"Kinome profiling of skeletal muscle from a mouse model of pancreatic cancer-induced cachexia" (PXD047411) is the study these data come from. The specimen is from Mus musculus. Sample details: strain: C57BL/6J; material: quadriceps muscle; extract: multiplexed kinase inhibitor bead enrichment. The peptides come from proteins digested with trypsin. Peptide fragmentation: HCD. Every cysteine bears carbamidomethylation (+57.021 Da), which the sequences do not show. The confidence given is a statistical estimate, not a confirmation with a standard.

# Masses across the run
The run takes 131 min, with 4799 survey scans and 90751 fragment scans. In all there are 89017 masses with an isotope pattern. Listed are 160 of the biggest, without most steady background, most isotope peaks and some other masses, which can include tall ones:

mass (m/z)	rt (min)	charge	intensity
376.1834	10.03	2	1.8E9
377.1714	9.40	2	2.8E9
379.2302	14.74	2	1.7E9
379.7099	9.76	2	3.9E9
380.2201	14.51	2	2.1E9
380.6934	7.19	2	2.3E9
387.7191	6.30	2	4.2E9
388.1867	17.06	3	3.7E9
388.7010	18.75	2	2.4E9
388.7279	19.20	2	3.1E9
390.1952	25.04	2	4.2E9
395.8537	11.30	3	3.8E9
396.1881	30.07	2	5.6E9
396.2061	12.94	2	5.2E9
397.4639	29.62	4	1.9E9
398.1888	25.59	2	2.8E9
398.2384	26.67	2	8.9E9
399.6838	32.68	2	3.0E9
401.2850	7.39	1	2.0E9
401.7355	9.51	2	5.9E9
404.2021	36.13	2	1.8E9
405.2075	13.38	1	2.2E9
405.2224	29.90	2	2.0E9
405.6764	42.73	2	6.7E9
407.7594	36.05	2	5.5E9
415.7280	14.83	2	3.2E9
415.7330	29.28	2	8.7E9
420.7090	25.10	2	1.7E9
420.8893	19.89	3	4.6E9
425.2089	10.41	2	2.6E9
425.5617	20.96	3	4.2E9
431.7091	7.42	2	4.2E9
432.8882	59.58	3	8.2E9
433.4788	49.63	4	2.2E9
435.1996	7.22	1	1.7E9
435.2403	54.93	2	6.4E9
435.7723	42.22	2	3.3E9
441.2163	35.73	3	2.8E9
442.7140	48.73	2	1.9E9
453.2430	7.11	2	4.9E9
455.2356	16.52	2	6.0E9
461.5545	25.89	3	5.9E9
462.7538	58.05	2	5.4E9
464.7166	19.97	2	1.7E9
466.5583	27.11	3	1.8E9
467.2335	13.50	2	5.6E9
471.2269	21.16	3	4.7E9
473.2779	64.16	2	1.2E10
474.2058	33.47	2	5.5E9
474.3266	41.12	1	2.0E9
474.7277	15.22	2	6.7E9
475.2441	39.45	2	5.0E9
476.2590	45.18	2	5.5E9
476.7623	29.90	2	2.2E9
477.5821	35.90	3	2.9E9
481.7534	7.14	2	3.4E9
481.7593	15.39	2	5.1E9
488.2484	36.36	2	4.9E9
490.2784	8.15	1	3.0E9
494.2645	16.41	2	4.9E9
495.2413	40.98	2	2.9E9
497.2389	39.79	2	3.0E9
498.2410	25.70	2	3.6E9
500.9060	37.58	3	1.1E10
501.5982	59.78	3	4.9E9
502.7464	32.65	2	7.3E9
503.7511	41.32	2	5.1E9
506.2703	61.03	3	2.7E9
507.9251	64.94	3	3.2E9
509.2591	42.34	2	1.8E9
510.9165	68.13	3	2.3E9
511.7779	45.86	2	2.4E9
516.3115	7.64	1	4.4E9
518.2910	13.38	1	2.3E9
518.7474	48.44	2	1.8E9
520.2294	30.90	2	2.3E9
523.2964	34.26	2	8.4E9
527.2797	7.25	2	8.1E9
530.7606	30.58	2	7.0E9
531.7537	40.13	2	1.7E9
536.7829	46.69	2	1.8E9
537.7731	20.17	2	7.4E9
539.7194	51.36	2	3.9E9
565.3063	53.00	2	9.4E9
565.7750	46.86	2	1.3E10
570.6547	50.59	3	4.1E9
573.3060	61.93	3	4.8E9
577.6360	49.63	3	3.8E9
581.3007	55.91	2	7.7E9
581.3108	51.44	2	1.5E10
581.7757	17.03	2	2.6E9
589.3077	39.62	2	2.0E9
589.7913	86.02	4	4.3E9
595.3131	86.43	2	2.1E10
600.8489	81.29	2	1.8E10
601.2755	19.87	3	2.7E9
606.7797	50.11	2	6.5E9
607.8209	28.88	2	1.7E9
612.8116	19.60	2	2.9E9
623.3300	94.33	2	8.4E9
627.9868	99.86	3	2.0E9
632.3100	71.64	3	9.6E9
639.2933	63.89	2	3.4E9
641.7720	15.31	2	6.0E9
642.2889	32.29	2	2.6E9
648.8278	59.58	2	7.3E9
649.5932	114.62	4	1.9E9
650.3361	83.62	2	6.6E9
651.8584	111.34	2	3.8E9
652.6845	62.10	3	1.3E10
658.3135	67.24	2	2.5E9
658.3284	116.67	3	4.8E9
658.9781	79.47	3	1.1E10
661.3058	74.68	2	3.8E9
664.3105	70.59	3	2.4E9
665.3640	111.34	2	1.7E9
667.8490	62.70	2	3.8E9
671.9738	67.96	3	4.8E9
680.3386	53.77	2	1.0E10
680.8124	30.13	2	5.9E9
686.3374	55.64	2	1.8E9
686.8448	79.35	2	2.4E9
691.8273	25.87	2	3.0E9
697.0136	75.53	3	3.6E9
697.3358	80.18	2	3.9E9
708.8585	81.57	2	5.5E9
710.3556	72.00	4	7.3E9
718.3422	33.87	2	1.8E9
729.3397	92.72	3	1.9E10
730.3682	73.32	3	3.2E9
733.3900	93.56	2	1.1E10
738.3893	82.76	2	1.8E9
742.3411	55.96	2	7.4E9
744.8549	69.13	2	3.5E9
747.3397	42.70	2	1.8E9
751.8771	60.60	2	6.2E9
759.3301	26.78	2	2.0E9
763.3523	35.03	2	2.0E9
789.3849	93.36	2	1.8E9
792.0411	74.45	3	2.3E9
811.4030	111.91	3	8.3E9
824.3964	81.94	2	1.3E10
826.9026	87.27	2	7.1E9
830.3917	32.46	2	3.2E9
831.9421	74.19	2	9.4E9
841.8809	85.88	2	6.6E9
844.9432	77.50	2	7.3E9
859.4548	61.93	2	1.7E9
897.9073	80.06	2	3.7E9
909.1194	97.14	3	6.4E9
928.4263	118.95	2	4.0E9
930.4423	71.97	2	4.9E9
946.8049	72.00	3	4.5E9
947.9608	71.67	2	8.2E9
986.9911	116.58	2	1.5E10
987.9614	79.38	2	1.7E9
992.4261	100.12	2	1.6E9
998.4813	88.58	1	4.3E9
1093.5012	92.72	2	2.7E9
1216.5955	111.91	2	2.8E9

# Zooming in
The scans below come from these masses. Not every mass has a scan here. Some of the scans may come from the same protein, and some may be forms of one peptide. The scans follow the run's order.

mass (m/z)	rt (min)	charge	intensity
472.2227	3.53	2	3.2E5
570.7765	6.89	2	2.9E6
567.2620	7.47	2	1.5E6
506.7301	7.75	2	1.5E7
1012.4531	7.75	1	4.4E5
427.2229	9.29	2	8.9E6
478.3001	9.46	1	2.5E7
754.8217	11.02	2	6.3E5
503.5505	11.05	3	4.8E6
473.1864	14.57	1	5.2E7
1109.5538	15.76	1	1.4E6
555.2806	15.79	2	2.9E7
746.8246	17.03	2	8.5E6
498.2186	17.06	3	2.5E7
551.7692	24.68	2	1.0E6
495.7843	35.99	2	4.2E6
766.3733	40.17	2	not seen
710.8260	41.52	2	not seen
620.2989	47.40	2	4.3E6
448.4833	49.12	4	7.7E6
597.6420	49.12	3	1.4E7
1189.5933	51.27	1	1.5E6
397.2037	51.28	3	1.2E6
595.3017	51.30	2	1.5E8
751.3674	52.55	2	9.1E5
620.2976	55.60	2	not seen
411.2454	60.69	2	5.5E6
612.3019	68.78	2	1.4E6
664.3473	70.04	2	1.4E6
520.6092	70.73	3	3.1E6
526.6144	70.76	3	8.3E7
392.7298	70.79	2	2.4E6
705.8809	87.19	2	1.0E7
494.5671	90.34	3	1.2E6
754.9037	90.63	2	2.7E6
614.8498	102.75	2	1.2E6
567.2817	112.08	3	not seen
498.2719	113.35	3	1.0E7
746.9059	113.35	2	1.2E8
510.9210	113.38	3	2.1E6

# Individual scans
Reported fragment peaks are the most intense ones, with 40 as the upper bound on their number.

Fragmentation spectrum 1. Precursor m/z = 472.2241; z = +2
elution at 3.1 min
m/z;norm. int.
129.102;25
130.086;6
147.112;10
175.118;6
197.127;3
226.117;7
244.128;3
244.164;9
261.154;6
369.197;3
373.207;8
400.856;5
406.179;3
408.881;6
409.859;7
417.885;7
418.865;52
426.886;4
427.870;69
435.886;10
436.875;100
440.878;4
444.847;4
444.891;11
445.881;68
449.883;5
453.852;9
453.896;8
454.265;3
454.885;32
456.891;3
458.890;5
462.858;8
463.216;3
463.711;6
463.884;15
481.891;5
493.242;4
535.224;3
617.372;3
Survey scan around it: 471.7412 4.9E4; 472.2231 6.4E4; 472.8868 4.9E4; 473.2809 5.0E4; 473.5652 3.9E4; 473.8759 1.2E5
Matched peaks: y1 (147.112); y2 (261.154); y4 (493.242); y1-H2O (129.102); y1-NH3 (130.086); y2-NH3 (244.128); b5-NH3 (535.224); p-H2O++ (463.216); p-NH3++ (463.711)
Proposed sequence: QNAHTMNK (prob. 0.90)

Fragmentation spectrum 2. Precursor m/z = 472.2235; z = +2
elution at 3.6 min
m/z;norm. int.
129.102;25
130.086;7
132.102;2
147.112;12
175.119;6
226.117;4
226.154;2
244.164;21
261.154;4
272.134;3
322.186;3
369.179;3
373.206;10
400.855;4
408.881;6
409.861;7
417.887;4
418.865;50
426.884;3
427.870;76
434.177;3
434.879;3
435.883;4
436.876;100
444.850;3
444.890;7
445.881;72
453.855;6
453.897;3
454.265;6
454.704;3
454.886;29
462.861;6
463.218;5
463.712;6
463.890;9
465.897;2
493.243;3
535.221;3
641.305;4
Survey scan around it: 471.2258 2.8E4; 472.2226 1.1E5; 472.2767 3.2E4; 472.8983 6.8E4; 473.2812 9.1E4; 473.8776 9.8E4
The same precursor as scan 1. Shared peaks include scan 1's y1, y2 and y4.
Matched peaks: y1 (147.112); y2 (261.154); y4 (493.243); y1-H2O (129.102); y1-NH3 (130.086); b4-NH3 (434.177); b5-NH3 (535.221); p-H2O++ (463.218); p-NH3++ (463.712)
Proposed sequence: QNAHTMNK (prob. 0.90)

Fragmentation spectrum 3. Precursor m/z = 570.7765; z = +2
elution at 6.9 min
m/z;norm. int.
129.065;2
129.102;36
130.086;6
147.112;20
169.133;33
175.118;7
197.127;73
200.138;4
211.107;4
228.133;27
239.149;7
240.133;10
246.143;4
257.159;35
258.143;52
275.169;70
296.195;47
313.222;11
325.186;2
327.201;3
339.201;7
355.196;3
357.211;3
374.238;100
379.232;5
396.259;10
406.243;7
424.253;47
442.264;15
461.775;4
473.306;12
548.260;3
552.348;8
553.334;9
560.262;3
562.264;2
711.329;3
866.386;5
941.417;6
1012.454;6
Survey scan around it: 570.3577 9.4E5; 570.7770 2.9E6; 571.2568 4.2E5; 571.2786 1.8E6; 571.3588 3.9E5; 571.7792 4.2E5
Matched peaks: y1 (147.112); y2 (275.169); y5 (548.260); y6 (711.329); y8 (941.417); y9 (1012.454); b2 (200.138); b8 (866.386); y1-H2O (129.102); y1-NH3 (130.086); y2-H2O (257.159); y2-NH3 (258.143); p-NH3++ (562.264)
Proposed sequence: KATEYASDQK (prob. 0.99)

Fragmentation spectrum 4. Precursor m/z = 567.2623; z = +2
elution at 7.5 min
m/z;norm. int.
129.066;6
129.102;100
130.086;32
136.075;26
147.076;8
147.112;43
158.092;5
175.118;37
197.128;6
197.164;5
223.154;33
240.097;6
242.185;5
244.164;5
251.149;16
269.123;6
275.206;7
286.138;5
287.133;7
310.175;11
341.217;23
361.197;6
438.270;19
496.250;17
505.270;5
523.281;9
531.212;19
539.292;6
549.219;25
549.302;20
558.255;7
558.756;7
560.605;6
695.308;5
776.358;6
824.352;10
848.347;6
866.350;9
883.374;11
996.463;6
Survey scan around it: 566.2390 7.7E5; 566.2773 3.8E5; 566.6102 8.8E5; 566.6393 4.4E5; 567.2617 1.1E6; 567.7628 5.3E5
Matched peaks: y1 (147.112); y2 (310.175); y7 (883.374); y8 (996.463); b2 (251.149); b6 (695.308); b7 (824.352); y1-H2O (129.102); y1-NH3 (130.086); y7-NH3 (866.350); b3-H2O (361.197); a2 (223.154); p-H2O++ (558.255); p-NH3++ (558.756); imm Y (136.075)
Proposed sequence: HIQSDNEYK (prob. 0.99)

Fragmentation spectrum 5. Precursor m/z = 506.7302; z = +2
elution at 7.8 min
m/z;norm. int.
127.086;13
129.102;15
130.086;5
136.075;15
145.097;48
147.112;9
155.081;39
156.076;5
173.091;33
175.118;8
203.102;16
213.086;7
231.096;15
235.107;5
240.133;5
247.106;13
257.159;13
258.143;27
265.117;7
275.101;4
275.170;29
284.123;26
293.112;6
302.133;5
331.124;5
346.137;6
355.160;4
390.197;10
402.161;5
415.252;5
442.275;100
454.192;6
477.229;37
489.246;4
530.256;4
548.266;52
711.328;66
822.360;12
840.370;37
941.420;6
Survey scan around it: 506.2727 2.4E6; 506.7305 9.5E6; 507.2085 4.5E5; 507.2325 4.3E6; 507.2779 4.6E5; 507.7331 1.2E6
Relative to scan 3, this peptide measures about 128.09 Da lighter. The peaks in common include that scan's y1, y2, y5, y6 and y8.
Matched peaks: y1 (147.112); y2 (275.170); y3 (390.197); y4 (477.229); y5 (548.266); y6 (711.328); y7 (840.370); y8 (941.420); b2 (173.091); b3 (302.133); y1-H2O (129.102); y1-NH3 (130.086); y2-H2O (257.159); y2-NH3 (258.143); y5-H2O (530.256); y7-H2O (822.360); b2-H2O (155.081); b3-H2O (284.123); a2 (145.097); int TE-CO (203.102); int TE-H2O (213.086); int TE (231.096); int YA (235.107); int EY-CO (265.117); int EY-H2O (275.101); int EY (293.112); int SDQ (331.124); int ASDQ (402.161); imm Y (136.075)
Proposed sequence: ATEYASDQK (prob. 0.99)

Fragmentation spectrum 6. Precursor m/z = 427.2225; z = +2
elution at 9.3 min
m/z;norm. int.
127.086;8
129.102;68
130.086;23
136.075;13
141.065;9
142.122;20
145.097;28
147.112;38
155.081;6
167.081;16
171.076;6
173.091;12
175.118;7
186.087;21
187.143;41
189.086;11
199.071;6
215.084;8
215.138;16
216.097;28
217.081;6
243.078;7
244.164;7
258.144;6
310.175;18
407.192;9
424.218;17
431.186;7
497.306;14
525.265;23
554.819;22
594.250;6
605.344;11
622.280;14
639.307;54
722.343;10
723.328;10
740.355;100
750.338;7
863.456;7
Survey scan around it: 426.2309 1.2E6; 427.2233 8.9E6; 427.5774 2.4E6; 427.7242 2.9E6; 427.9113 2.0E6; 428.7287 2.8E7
Matched peaks: y1 (147.112); y2 (310.175); y3 (424.218); y4 (525.265); y5 (639.307); y6 (740.355); b2 (215.138); y1-H2O (129.102); y1-NH3 (130.086); y3-NH3 (407.192); y5-NH3 (622.280); y6-H2O (722.343); y6-NH3 (723.328); a2 (187.143); int TN (216.097); int TNTN (431.186); imm Y (136.075)
Proposed sequence: ITNTNYK (prob. 0.99)

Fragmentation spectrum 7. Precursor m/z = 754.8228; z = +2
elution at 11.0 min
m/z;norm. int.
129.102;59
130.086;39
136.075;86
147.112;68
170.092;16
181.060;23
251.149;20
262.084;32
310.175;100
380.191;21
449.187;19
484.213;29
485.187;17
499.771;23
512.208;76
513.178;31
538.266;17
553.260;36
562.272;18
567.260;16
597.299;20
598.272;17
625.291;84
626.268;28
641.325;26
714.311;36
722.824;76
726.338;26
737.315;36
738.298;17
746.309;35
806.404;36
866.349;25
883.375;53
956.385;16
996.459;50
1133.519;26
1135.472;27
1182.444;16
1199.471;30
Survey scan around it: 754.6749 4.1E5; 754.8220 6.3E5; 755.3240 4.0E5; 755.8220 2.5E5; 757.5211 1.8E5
Relative to scan 4, this peptide measures about 375.12 Da heavier. Recurring here: that scan's y1, y2, y7 and y8. Moved by the same mass: that scan's b2 to 626.268 (b5 here), b7 to 1199.471 (b10 here).
Matched peaks: y1 (147.112); y2 (310.175); y4 (553.260); y7 (883.375); y8 (996.459); y9 (1133.519); y9++ (567.260); b2 (262.084); b5 (626.268); b8 (956.385); b10 (1199.471); y1-H2O (129.102); y1-NH3 (130.086); y6-NH3 (738.298); y7-NH3 (866.349); b4-CH4SO (449.187); b5-CH4SO (562.272); b10-CH4SO (1135.472); b10-NH3 (1182.444); a5 (598.272); p-CH4SO++ (722.824); p-NH3++ (746.309); int HI (251.149); imm Y (136.075)
Proposed sequence: NM[Oxidation]NHIQSDNEYK (prob. 0.99)

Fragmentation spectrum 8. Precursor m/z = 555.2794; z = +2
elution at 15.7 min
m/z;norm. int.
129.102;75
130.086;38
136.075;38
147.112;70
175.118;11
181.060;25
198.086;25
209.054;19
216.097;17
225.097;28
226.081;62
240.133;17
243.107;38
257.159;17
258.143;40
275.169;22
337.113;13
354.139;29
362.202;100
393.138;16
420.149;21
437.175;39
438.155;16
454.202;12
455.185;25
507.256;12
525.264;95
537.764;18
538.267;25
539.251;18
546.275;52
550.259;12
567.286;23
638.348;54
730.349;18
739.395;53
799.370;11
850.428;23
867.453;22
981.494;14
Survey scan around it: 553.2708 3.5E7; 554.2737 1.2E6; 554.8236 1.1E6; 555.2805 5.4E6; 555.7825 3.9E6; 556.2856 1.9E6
Matched peaks: y1 (147.112); y2 (275.169); y3 (362.202); y4 (525.264); y5 (638.348); y6 (739.395); y7 (867.453); y8 (981.494); b2 (243.107); y1-H2O (129.102); y1-NH3 (130.086); y2-H2O (257.159); y2-NH3 (258.143); y4-H2O (507.256); y7-NH3 (850.428); b2-H2O (225.097); b2-NH3 (226.081); b3-NH3 (354.139); b4-H2O (454.202); b4-NH3 (455.185); b5-H2O (567.286); b6-H2O (730.349); p-H2O++ (546.275); int SQ-H2O (198.086); int SQ (216.097); imm Y (136.075)
Proposed sequence: QNQTLYSQK (prob. 0.99)

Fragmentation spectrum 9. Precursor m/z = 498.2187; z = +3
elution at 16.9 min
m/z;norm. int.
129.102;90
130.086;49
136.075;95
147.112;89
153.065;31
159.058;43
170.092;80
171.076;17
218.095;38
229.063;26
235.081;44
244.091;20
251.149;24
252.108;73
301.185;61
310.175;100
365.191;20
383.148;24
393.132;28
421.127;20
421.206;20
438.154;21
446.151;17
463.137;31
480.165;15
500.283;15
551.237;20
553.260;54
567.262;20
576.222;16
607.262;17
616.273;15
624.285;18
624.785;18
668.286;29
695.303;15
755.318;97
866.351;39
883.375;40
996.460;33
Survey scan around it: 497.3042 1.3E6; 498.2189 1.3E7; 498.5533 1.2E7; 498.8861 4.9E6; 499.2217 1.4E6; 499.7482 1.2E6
Compared with scan 7, the neutral mass is about 16.00 Da lighter. The peaks in common include that scan's y1, y2, y4, y7, y8 and y9++.
Matched peaks: y1 (147.112); y2 (310.175); y4 (553.260); y5 (668.286); y6 (755.318); y7 (883.375); y8 (996.460); y9++ (567.262); y10++ (624.285); y1-H2O (129.102); y1-NH3 (130.086); y3-H2O (421.206); y7-NH3 (866.351); b2-NH3 (229.063); b4-NH3 (480.165); a2 (218.095); int NE (244.091); int HI (251.149); int NH (252.108); int NHI (365.191); int MNH (383.148); int SDNE (446.151); imm Y (136.075); y10++ 13C (624.785)
Proposed sequence: NMNHIQSDNEYK (prob. 0.99)

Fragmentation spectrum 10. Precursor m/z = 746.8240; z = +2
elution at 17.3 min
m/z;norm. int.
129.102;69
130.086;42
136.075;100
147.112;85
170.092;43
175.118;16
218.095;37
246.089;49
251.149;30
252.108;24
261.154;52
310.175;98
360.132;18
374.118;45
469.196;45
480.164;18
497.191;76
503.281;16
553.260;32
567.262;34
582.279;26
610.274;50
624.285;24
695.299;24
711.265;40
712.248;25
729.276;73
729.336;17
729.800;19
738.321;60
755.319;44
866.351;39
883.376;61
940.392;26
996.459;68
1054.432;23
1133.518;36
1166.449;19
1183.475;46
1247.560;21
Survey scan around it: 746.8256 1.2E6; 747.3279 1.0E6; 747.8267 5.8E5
The same neutral mass as scan 9, in a different charge state and at about the same time. Recurring here: that scan's y1, y2, y4, y6, y7, y8, y9++ and y10++.
Matched peaks: y1 (147.112); y2 (310.175); y4 (553.260); y6 (755.319); y7 (883.376); y8 (996.459); y9 (1133.518); y9++ (567.262); y10 (1247.560); y10++ (624.285); b2 (246.089); b3 (360.132); b4 (497.191); b5 (610.274); b8 (940.392); b9 (1054.432); b10 (1183.475); y1-H2O (129.102); y1-NH3 (130.086); y7-NH3 (866.351); b4-NH3 (480.164); b10-NH3 (1166.449); a2 (218.095); a4 (469.196); a5 (582.279); int HI (251.149); int NH (252.108); imm Y (136.075)
Proposed sequence: NMNHIQSDNEYK (prob. 0.99)

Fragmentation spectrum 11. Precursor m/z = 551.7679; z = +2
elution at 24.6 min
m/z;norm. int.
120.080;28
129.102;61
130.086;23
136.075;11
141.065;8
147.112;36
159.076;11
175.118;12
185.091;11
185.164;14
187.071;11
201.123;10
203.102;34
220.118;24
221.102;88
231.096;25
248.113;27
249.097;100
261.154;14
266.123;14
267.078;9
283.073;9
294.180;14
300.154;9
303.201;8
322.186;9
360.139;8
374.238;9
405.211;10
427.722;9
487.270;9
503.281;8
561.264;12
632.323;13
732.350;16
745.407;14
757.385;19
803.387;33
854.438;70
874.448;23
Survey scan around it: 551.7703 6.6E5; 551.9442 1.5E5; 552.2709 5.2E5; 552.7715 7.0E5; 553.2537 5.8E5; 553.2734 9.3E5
Matched peaks: y1 (147.112); y2 (294.180); y6 (757.385); y7 (854.438); y7++ (427.722); b2 (249.097); y1-H2O (129.102); y1-NH3 (130.086); y3-NH3 (405.211); a2 (221.102); int PS (185.091); int PSTFQ (561.264); imm F (120.080)
Proposed sequence: [Gln->pyro-Glu]-QHPSTFQFK (prob. 0.99)

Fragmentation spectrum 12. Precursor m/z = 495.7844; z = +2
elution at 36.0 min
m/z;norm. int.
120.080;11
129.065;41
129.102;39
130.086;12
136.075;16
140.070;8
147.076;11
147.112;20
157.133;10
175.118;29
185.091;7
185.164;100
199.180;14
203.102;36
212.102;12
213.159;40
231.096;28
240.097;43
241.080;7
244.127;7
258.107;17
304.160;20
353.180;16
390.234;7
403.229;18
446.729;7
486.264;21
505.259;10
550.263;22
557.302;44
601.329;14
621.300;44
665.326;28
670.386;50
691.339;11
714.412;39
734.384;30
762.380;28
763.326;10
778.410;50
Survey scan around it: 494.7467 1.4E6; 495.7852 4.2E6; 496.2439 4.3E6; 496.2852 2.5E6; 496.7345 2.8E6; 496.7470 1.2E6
Matched peaks: y1 (147.112); y6 (665.326); y7 (778.410); b2 (213.159); y1-H2O (129.102); y1-NH3 (130.086); y6-CH4SO (601.329); y7-CH4SO (714.412); a2 (185.164)
Proposed sequence: LVLSM[Oxidation]NVAK (prob. 0.90)

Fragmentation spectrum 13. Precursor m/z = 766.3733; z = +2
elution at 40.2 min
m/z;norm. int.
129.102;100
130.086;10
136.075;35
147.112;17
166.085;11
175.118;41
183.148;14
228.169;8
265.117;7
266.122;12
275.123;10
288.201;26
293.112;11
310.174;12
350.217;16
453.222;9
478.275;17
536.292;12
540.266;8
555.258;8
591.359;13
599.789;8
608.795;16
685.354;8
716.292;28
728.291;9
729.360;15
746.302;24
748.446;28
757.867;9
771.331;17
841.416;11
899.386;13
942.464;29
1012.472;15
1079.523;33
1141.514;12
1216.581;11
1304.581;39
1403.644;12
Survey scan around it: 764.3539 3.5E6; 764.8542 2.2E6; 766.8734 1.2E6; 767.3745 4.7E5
Matched peaks: y1 (147.112); y2 (310.174); y4 (555.258); y6 (771.331); y7 (899.386); y8 (1012.472); y9 (1141.514); y10 (1304.581); y11 (1403.644); b2 (228.169); y1-H2O (129.102); y1-NH3 (130.086); p-NH3++ (757.867); imm Y (136.075)
Proposed sequence: KVYELQSENMYK (prob. 0.99)

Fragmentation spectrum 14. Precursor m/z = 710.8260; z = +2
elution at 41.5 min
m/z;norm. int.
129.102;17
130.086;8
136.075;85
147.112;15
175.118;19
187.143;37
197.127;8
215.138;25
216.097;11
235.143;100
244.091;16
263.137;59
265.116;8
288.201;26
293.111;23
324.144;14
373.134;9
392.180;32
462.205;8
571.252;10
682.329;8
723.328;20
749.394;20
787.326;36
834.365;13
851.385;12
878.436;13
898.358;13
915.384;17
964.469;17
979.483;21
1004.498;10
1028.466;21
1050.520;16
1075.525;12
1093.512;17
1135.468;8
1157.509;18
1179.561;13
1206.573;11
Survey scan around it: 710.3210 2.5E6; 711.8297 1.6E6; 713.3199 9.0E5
Matched peaks: y1 (147.112); y4 (571.252); y6 (787.326); y7 (915.384); y8 (1028.466); y9 (1157.509); b2 (263.137); b3 (392.180); y1-H2O (129.102); y1-NH3 (130.086); y6-CH4SO (723.328); y7-CH4SO (851.385); y7-NH3 (898.358); y8-CH4SO (964.469); y9-CH4SO (1093.512); a2 (235.143); int QS (216.097); int EN (244.091); int YE-CO (265.116); int YE (293.111); imm Y (136.075)
Proposed sequence: VYELQSENM[Oxidation]YK at M+1 (prob. 0.99)

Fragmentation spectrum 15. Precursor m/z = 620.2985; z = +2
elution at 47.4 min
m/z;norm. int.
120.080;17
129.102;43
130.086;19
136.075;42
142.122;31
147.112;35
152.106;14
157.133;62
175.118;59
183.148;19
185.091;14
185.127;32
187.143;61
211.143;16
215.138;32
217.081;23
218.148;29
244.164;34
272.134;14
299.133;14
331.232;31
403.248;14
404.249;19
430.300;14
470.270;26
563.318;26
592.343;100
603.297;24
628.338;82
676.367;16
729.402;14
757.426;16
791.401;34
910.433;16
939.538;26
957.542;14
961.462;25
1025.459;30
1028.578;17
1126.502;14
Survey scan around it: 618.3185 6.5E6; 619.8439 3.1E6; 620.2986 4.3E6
Matched peaks: y1 (147.112); y2 (218.148); y3 (331.232); y4 (430.300); y6 (676.367); y8 (910.433); y9 (1025.459); y10 (1126.502); b2 (215.138); y1-H2O (129.102); y1-NH3 (130.086); y9-CH4SO (961.462); a2 (187.143)
Proposed sequence: LTDSM[Oxidation]DMVLAK (prob. 0.98)

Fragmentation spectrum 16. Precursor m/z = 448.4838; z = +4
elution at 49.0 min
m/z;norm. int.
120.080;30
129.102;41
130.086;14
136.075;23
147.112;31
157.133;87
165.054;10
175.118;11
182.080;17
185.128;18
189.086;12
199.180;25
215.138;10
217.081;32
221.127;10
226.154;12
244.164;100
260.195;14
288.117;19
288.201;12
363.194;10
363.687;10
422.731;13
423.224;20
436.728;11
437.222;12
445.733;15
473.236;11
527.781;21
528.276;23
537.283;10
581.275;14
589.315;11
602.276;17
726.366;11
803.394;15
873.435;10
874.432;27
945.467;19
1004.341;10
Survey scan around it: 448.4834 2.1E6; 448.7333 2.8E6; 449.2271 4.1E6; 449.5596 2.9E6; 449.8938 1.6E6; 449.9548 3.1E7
Matched peaks: y1 (147.112); y2 (244.164); y5 (602.276); b8++ (445.733); y1-H2O (129.102); y1-NH3 (130.086); y2-H2O (226.154); b7-NH3 (726.366); b7-H2O++ (363.194); b7-NH3++ (363.687); b8-NH3 (873.435); b8-H2O++ (436.728); b8-NH3++ (437.222); b10-NH3++ (537.283); imm F (120.080)
Proposed sequence: QLGHHIGFLSVQDDPK (prob. 0.90)

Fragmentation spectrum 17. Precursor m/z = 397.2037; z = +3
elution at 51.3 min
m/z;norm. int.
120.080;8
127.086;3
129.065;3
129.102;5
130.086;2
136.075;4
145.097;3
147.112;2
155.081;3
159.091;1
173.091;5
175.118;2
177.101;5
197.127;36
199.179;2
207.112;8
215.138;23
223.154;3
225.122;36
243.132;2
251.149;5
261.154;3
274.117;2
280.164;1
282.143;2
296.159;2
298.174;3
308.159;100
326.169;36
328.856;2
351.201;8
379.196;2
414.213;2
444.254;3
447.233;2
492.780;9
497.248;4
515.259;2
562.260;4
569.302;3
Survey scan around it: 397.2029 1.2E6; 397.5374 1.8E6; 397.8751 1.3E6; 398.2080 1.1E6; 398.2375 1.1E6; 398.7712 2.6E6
Matched peaks: y1 (147.112); y2 (261.154); y3 (447.233); y4 (562.260); b2 (251.149); b3 (414.213); b4 (515.259); y1-H2O (129.102); y1-NH3 (130.086); b4-H2O (497.248); a2 (223.154); imm Y (136.075); imm W (159.091)
Proposed sequence: HLYTIDWNK (prob. 0.90)

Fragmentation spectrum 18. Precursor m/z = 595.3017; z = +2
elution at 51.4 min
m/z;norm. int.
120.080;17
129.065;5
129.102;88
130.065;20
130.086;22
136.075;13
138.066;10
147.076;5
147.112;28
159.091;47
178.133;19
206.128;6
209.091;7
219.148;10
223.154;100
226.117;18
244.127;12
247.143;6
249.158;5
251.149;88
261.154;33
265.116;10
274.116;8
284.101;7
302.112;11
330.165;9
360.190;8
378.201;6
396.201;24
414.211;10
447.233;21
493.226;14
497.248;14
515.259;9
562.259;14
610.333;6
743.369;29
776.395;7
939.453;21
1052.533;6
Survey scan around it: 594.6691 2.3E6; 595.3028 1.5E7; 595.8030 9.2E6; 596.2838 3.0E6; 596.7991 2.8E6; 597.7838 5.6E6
Same neutral mass as scan 17, at another charge and at about the same time. Shared peaks include scan 17's b2, b3, b4, y1, y2, y3 and y4.
Matched peaks: y1 (147.112); y2 (261.154); y3 (447.233); y4 (562.259); y6 (776.395); y7 (939.453); y8 (1052.533); b2 (251.149); b3 (414.211); b4 (515.259); b6 (743.369); y1-H2O (129.102); y1-NH3 (130.086); y2-NH3 (244.127); b3-H2O (396.201); b4-H2O (497.248); b5-H2O (610.333); a2 (223.154); int YT (265.116); int DW-CO (274.116); int DW (302.112); int TID (330.165); int LYT-H2O (360.190); int LYT (378.201); int YTID (493.226); imm Y (136.075); imm W (159.091)
Proposed sequence: HLYTIDWNK (prob. 0.99)

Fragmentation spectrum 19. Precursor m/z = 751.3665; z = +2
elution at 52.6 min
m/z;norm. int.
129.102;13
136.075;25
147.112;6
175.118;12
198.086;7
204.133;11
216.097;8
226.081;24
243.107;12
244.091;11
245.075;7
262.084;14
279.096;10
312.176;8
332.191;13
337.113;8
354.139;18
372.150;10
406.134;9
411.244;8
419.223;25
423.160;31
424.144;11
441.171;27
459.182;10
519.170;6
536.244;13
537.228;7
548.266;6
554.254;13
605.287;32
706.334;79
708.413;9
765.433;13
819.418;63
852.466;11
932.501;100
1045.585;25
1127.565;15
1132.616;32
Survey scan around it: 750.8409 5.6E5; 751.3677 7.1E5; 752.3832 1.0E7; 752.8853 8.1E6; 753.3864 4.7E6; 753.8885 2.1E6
Matched peaks: y1 (147.112); y10 (1127.565); b2 (262.084); y1-H2O (129.102)
Proposed sequence: TCLPDQNDVIQAK (prob. 0.60) / anything else (prob. 0.40)

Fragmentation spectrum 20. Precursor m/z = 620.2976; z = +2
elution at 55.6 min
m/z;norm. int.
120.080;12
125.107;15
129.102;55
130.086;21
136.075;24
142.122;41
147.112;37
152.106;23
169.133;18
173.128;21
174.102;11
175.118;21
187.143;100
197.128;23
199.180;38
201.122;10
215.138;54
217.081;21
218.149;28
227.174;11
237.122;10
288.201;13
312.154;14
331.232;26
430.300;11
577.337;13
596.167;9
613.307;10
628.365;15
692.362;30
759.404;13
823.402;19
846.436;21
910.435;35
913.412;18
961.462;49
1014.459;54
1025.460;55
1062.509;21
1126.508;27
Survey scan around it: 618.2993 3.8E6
The same precursor as scan 15, but 8 min later. A modification may sit on another residue here, which would move the fragments between the two sites. Shared peaks include scan 15's b2, y1, y2, y3, y4, y8, y9 and y10.
Matched peaks: y1 (147.112); y2 (218.149); y3 (331.232); y4 (430.300); y5 (577.337); y6 (692.362); y7 (823.402); y8 (910.435); y9 (1025.460); y10 (1126.508); b2 (215.138); y1-H2O (129.102); y1-NH3 (130.086); y2-NH3 (201.122); y6-CH4SO (628.365); y7-CH4SO (759.404); y8-CH4SO (846.436); y9-CH4SO (961.462); y10-CH4SO (1062.509); b2-H2O (197.128); b3-H2O (312.154); a2 (187.143); int TD (217.081)
Proposed sequence: LTDSMDM[Oxidation]VLAK (prob. 0.99)

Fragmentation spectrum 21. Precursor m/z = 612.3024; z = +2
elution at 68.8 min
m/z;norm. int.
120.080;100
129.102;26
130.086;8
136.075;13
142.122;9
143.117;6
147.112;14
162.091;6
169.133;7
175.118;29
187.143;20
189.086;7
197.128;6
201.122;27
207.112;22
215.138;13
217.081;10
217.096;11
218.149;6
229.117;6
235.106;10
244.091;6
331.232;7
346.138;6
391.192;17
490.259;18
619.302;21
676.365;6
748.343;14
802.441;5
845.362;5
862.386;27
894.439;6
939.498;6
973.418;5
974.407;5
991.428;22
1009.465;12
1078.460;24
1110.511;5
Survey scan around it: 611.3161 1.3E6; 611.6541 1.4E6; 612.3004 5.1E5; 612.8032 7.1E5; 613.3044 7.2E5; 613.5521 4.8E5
Relative to scan 20, the neutral mass is about 15.99 Da lighter. Shared peaks include that scan's b2, y1, y2 and y3. Moved by the same mass: that scan's y6 to 676.365, y8 to 894.439, y9 to 1009.465, y10 to 1110.511.
Matched peaks: y1 (147.112); y2 (218.149); y3 (331.232); y6 (676.365); y8 (894.439); y9 (1009.465); y10 (1110.511); b2 (215.138); y1-H2O (129.102); y1-NH3 (130.086); y2-NH3 (201.122); b2-H2O (197.128); a2 (187.143); int DMV (346.138)
Proposed sequence: LTDSMDMVLAK (prob. 0.99)

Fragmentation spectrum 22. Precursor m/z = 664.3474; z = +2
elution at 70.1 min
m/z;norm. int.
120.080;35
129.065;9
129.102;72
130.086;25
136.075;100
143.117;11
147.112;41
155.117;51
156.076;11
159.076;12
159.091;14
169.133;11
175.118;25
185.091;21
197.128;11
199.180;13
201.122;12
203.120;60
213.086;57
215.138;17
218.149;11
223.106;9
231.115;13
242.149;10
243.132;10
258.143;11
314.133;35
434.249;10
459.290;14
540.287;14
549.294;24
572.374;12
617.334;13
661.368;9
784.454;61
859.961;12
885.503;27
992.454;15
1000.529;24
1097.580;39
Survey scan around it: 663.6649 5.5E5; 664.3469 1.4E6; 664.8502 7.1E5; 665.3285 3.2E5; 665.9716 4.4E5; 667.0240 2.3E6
Matched peaks: y1 (147.112); y2 (218.149); y4 (459.290); y5 (572.374); y7 (784.454); y8 (885.503); y9 (1000.529); y10 (1097.580); y10++ (549.294); b2 (231.115); y1-H2O (129.102); y1-NH3 (130.086); y2-NH3 (201.122); y8-H2O++ (434.249); y10-H2O++ (540.287); a2 (203.120); int PDT (314.133)
Proposed sequence: VMPDTPDILQAK (prob. 0.99)

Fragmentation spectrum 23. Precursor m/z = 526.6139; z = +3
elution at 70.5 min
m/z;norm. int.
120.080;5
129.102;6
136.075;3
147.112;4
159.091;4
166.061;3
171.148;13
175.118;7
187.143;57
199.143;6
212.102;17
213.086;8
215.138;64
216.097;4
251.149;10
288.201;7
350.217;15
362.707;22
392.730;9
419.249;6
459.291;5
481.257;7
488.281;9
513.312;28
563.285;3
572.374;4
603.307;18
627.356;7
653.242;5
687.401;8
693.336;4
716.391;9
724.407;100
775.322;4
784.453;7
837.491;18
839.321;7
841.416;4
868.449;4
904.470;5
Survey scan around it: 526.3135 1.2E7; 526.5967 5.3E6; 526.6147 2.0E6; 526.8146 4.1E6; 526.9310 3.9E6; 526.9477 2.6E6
Against scan 22, this peptide measures about 250.14 Da heavier. The peaks in common include scan 22's y1, y4, y5 and y7. Shifted by that mass: scan 22's b2 to 481.257 (b4 here).
Matched peaks: y1 (147.112); y4 (459.291); y5 (572.374); y6 (687.401); y7 (784.453); y7++ (392.730); b2 (251.149); b3 (350.217); b4 (481.257); b6 (693.336); y1-H2O (129.102)
Proposed sequence: IHVMPDTPDILQAK (prob. 0.90)
Apparently also in the isolation window: VVESMQSTLDAEIR, charge 3, m/z 526.60; its peaks: y1 (175.118); b2 (199.143); y2 (288.201); y4 (488.281); y5 (603.307); y6 (716.391); y8 (904.470)

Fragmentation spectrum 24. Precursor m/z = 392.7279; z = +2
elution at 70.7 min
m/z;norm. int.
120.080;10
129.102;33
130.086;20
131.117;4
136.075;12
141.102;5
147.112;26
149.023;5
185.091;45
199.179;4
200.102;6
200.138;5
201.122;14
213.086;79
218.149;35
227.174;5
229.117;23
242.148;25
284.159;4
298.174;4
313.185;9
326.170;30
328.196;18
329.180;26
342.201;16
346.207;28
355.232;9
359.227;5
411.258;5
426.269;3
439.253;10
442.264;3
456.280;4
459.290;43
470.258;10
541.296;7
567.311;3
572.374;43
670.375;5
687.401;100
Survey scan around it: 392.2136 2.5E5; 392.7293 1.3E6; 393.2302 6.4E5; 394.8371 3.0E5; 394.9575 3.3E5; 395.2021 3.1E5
Compared with scan 22, the neutral mass is about 543.24 Da lighter. Recurring here: that scan's y1, y2, y4 and y5.
Matched peaks: y1 (147.112); y2 (218.149); y3 (346.207); y4 (459.290); y5 (572.374); y6 (687.401); b2 (213.086); b3 (326.170); b4 (439.253); b5 (567.311); y1-H2O (129.102); y1-NH3 (130.086); y2-H2O (200.138); y2-NH3 (201.122); y3-H2O (328.196); y3-NH3 (329.180); y4-NH3 (442.264); y6-NH3 (670.375); a2 (185.091); a3 (298.174); a4 (411.258); int IL-CO (199.179); int QA (200.102); int IL (227.174); int DI (229.117); int LQ (242.148); int LQA (313.185); int DIL (342.201); int ILQ (355.232); int ILQA (426.269); int DILQ (470.258)
Proposed sequence: PDILQAK (prob. 0.99)

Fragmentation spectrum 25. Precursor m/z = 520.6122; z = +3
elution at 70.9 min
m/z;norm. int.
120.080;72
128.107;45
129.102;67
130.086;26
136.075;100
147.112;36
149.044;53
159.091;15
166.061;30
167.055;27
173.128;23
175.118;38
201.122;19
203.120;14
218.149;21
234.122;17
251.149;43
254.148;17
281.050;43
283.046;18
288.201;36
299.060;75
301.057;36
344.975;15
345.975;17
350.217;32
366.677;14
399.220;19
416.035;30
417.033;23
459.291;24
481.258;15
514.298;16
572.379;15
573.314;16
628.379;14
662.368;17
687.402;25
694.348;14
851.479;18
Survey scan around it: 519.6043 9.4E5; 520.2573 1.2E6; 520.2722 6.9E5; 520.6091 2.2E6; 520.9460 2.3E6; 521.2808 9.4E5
Relative to scan 23, the neutral mass is about 18.01 Da lighter. Recurring here: that scan's b2, b3, b4, y1, y4, y5 and y6.
Matched peaks: y1 (147.112); y2 (218.149); y4 (459.291); y5 (572.379); y6 (687.402); b2 (251.149); b3 (350.217); b4 (481.258); y1-H2O (129.102); y1-NH3 (130.086); y2-NH3 (201.122)
Proposed sequence: IHVMPD[Dehydrated]TPDILQAK (prob. 0.55) / IHVMPDT[Dehydrated]PDILQAK (prob. 0.30) / anything else (prob. 0.15)
Same sequence; the site is what is uncertain.

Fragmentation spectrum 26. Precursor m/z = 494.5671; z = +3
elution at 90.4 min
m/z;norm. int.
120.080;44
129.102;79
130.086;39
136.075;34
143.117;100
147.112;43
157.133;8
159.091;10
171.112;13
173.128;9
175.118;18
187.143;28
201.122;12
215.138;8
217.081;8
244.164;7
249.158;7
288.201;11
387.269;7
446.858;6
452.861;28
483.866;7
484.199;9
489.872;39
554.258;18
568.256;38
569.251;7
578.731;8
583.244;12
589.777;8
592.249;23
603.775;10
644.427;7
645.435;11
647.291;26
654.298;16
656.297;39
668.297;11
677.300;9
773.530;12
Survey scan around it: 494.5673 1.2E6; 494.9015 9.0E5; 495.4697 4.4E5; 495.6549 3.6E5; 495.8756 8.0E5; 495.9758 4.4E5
Matched peaks: nothing assigned
Proposed sequence: not identified

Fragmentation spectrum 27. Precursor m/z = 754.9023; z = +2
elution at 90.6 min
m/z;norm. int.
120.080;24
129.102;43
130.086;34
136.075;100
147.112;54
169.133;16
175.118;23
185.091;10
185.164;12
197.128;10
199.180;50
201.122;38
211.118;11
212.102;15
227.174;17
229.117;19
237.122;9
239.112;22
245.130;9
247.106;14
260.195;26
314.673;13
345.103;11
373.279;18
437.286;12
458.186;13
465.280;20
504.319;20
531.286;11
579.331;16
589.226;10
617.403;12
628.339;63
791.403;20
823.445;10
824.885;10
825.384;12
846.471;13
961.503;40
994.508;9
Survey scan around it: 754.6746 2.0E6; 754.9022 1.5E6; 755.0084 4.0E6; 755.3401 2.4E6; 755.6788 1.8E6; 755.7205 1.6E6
Matched peaks: y1 (147.112); y11++ (579.331); y1-H2O (129.102); y1-NH3 (130.086); y2-NH3 (201.122); b2-H2O (247.106); a2 (237.122); imm Y (136.075)
Proposed sequence: YTSPVDM[Oxidation]LGVVLAK (prob. 0.60) / anything else (prob. 0.40)

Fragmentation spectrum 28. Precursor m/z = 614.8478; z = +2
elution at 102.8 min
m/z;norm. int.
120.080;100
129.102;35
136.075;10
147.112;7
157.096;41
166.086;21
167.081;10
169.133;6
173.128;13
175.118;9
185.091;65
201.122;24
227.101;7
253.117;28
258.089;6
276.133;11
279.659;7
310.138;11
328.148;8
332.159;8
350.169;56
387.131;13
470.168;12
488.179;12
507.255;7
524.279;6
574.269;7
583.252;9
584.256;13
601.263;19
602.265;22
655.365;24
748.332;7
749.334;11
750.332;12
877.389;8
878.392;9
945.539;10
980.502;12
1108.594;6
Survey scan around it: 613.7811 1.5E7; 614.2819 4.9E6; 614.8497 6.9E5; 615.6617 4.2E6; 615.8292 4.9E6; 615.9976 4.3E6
Matched peaks: y1 (147.112); y9 (945.539); b2 (185.091); y1-H2O (129.102); y2-NH3 (201.122); b2-H2O (167.081); a2 (157.096)
Proposed sequence: SPVDMLGVVLAK (prob. 0.50) / anything else (prob. 0.50)

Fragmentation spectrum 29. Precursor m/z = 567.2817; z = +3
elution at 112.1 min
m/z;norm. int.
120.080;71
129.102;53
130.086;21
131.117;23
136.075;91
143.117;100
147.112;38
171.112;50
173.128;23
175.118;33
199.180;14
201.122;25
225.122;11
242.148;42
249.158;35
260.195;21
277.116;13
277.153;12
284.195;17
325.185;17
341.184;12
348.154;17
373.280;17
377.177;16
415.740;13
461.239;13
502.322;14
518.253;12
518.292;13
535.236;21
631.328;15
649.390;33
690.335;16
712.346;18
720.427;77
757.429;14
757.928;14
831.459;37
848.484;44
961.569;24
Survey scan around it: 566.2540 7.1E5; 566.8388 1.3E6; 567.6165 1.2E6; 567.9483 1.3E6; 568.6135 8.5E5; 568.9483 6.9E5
Matched peaks: nothing assigned
Proposed sequence: unidentified

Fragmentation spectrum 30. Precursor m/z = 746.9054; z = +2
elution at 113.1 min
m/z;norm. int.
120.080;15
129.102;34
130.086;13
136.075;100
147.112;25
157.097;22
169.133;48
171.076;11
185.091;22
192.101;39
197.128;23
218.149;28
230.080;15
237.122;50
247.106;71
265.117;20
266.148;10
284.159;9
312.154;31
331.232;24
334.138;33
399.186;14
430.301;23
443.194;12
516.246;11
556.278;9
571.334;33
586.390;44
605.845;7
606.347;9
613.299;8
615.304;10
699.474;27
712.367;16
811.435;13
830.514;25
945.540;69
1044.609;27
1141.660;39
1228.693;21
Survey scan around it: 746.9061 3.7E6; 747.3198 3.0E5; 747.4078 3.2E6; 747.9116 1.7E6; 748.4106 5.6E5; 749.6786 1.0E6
Matched peaks: y1 (147.112); y2 (218.149); y3 (331.232); y4 (430.301); y6 (586.390); y7 (699.474); y8 (830.514); y9 (945.540); y10 (1044.609); y11 (1141.660); y11++ (571.334); y12 (1228.693); b2 (265.117); y1-H2O (129.102); y1-NH3 (130.086); y12-H2O++ (605.845); b2-H2O (247.106); b3-H2O (334.138); a2 (237.122); int GV (157.097); int PV-CO (169.133); int SP (185.091); int PV (197.128); int SPV-H2O (266.148); int SPV (284.159); int PVD (312.154); int SPVD (399.186); int PVDM (443.194); int PVDML (556.278); int PVDMLG (613.299); imm Y (136.075); y12-H2O++ 13C (606.347)
Proposed sequence: YTSPVDMLGVVLAK (prob. 0.99)

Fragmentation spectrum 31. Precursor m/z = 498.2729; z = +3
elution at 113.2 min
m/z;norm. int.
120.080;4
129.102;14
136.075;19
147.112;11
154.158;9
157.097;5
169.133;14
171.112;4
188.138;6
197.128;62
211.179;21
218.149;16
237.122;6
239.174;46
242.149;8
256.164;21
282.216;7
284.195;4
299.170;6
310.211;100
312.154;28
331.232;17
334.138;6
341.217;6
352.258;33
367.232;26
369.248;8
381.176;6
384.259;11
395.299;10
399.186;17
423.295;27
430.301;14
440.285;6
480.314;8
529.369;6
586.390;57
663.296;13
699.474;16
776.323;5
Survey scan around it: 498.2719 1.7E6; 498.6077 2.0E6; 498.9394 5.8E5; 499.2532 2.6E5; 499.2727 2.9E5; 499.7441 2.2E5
The same neutral mass as scan 30, in a different charge state and at about the same time. The peaks in common include scan 30's y1, y2, y3, y4, y6 and y7.
Matched peaks: y1 (147.112); y2 (218.149); y3 (331.232); y4 (430.301); y5 (529.369); y6 (586.390); y7 (699.474); b6 (663.296); y1-H2O (129.102); b3-H2O (334.138); b7-H2O (776.323); a2 (237.122); int GVV (256.164); int VLA (284.195); int PVD (312.154); int LGVV (369.248); int SPVD (399.186); imm Y (136.075)
Proposed sequence: YTSPVDMLGVVLAK (prob. 0.99)

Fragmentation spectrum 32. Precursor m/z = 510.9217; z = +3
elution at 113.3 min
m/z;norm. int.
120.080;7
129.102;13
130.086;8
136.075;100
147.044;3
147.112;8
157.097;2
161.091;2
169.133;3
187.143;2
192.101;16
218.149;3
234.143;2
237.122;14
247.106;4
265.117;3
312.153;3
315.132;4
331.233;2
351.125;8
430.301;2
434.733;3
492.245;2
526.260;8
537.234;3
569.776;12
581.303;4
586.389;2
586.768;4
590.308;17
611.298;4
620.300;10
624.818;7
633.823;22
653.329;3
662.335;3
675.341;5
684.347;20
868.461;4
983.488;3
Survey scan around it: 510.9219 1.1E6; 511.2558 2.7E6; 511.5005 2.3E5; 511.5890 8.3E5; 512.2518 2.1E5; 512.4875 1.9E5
Matched peaks: nothing assigned
Proposed sequence: none found

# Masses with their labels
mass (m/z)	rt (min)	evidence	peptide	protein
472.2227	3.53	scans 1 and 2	QNAHTMNK	Neb
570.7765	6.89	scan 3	KATEYASDQK	Neb
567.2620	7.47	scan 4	HIQSDNEYK	Neb
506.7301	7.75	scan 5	ATEYASDQK	Neb
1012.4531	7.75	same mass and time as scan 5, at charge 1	ATEYASDQK	Neb
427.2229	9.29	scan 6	ITNTNYK	Neb
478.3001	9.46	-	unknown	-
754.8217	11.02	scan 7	NM[Oxidation]NHIQSDNEYK	Neb
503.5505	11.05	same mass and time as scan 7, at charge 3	NM[Oxidation]NHIQSDNEYK	Neb
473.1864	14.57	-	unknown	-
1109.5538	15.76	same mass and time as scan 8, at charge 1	QNQTLYSQK	Neb
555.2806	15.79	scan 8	QNQTLYSQK	Neb
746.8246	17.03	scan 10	NMNHIQSDNEYK	Neb
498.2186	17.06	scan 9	NMNHIQSDNEYK	Neb
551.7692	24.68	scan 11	[Gln->pyro-Glu]-QHPSTFQFK	Neb
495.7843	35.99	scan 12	LVLSM[Oxidation]NVAK	Neb
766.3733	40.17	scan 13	KVYELQSENMYK	Neb
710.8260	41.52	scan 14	VYELQSENM[Oxidation]YK at M+1	Neb
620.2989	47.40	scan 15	LTDSM[Oxidation]DMVLAK	Neb
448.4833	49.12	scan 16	QLGHHIGFLSVQDDPK	Neb
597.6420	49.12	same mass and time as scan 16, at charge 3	QLGHHIGFLSVQDDPK	Neb
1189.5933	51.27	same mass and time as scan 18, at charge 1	HLYTIDWNK	Neb
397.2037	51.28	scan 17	HLYTIDWNK	Neb
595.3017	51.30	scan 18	HLYTIDWNK	Neb
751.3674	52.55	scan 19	TCLPDQNDVIQAK (uncertain)	Neb, if the peptide is right
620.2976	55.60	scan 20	LTDSMDM[Oxidation]VLAK	Neb
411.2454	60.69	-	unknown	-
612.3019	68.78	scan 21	LTDSMDMVLAK	Neb
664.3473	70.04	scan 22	VMPDTPDILQAK	Neb
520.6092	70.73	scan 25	IHVMPD[Dehydrated]TPDILQAK (site uncertain)	Neb
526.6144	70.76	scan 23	IHVMPDTPDILQAK	Neb
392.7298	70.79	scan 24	PDILQAK	Neb
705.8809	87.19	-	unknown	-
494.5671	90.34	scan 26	unknown	-
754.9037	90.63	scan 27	YTSPVDM[Oxidation]LGVVLAK (uncertain)	Neb, if the peptide is right
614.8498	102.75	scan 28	SPVDMLGVVLAK (uncertain)	Neb, if the peptide is right
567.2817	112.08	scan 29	unknown	-
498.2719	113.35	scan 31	YTSPVDMLGVVLAK	Neb
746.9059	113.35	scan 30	YTSPVDMLGVVLAK	Neb
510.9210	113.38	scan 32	unknown	-

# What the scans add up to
- Scans 1, 2, 3, 4, 5, 6, 7, 8, 9, 10, 11, 12, 13, 14, 15, 16, 17, 18, 20, 21, 22, 23, 24, 25, 30 and 31: 18 peptides of Nebulin (Neb, A0A571BF58). These scans cover residues 2127-2133, 2153-2164, 2189-2198, 2201-2209, 2211-2238, 2243-2265, 2310-2334, 2352-2365 and 2397-2408 of its 7523 residues. Scans 19, 27 and 28 may belong here too.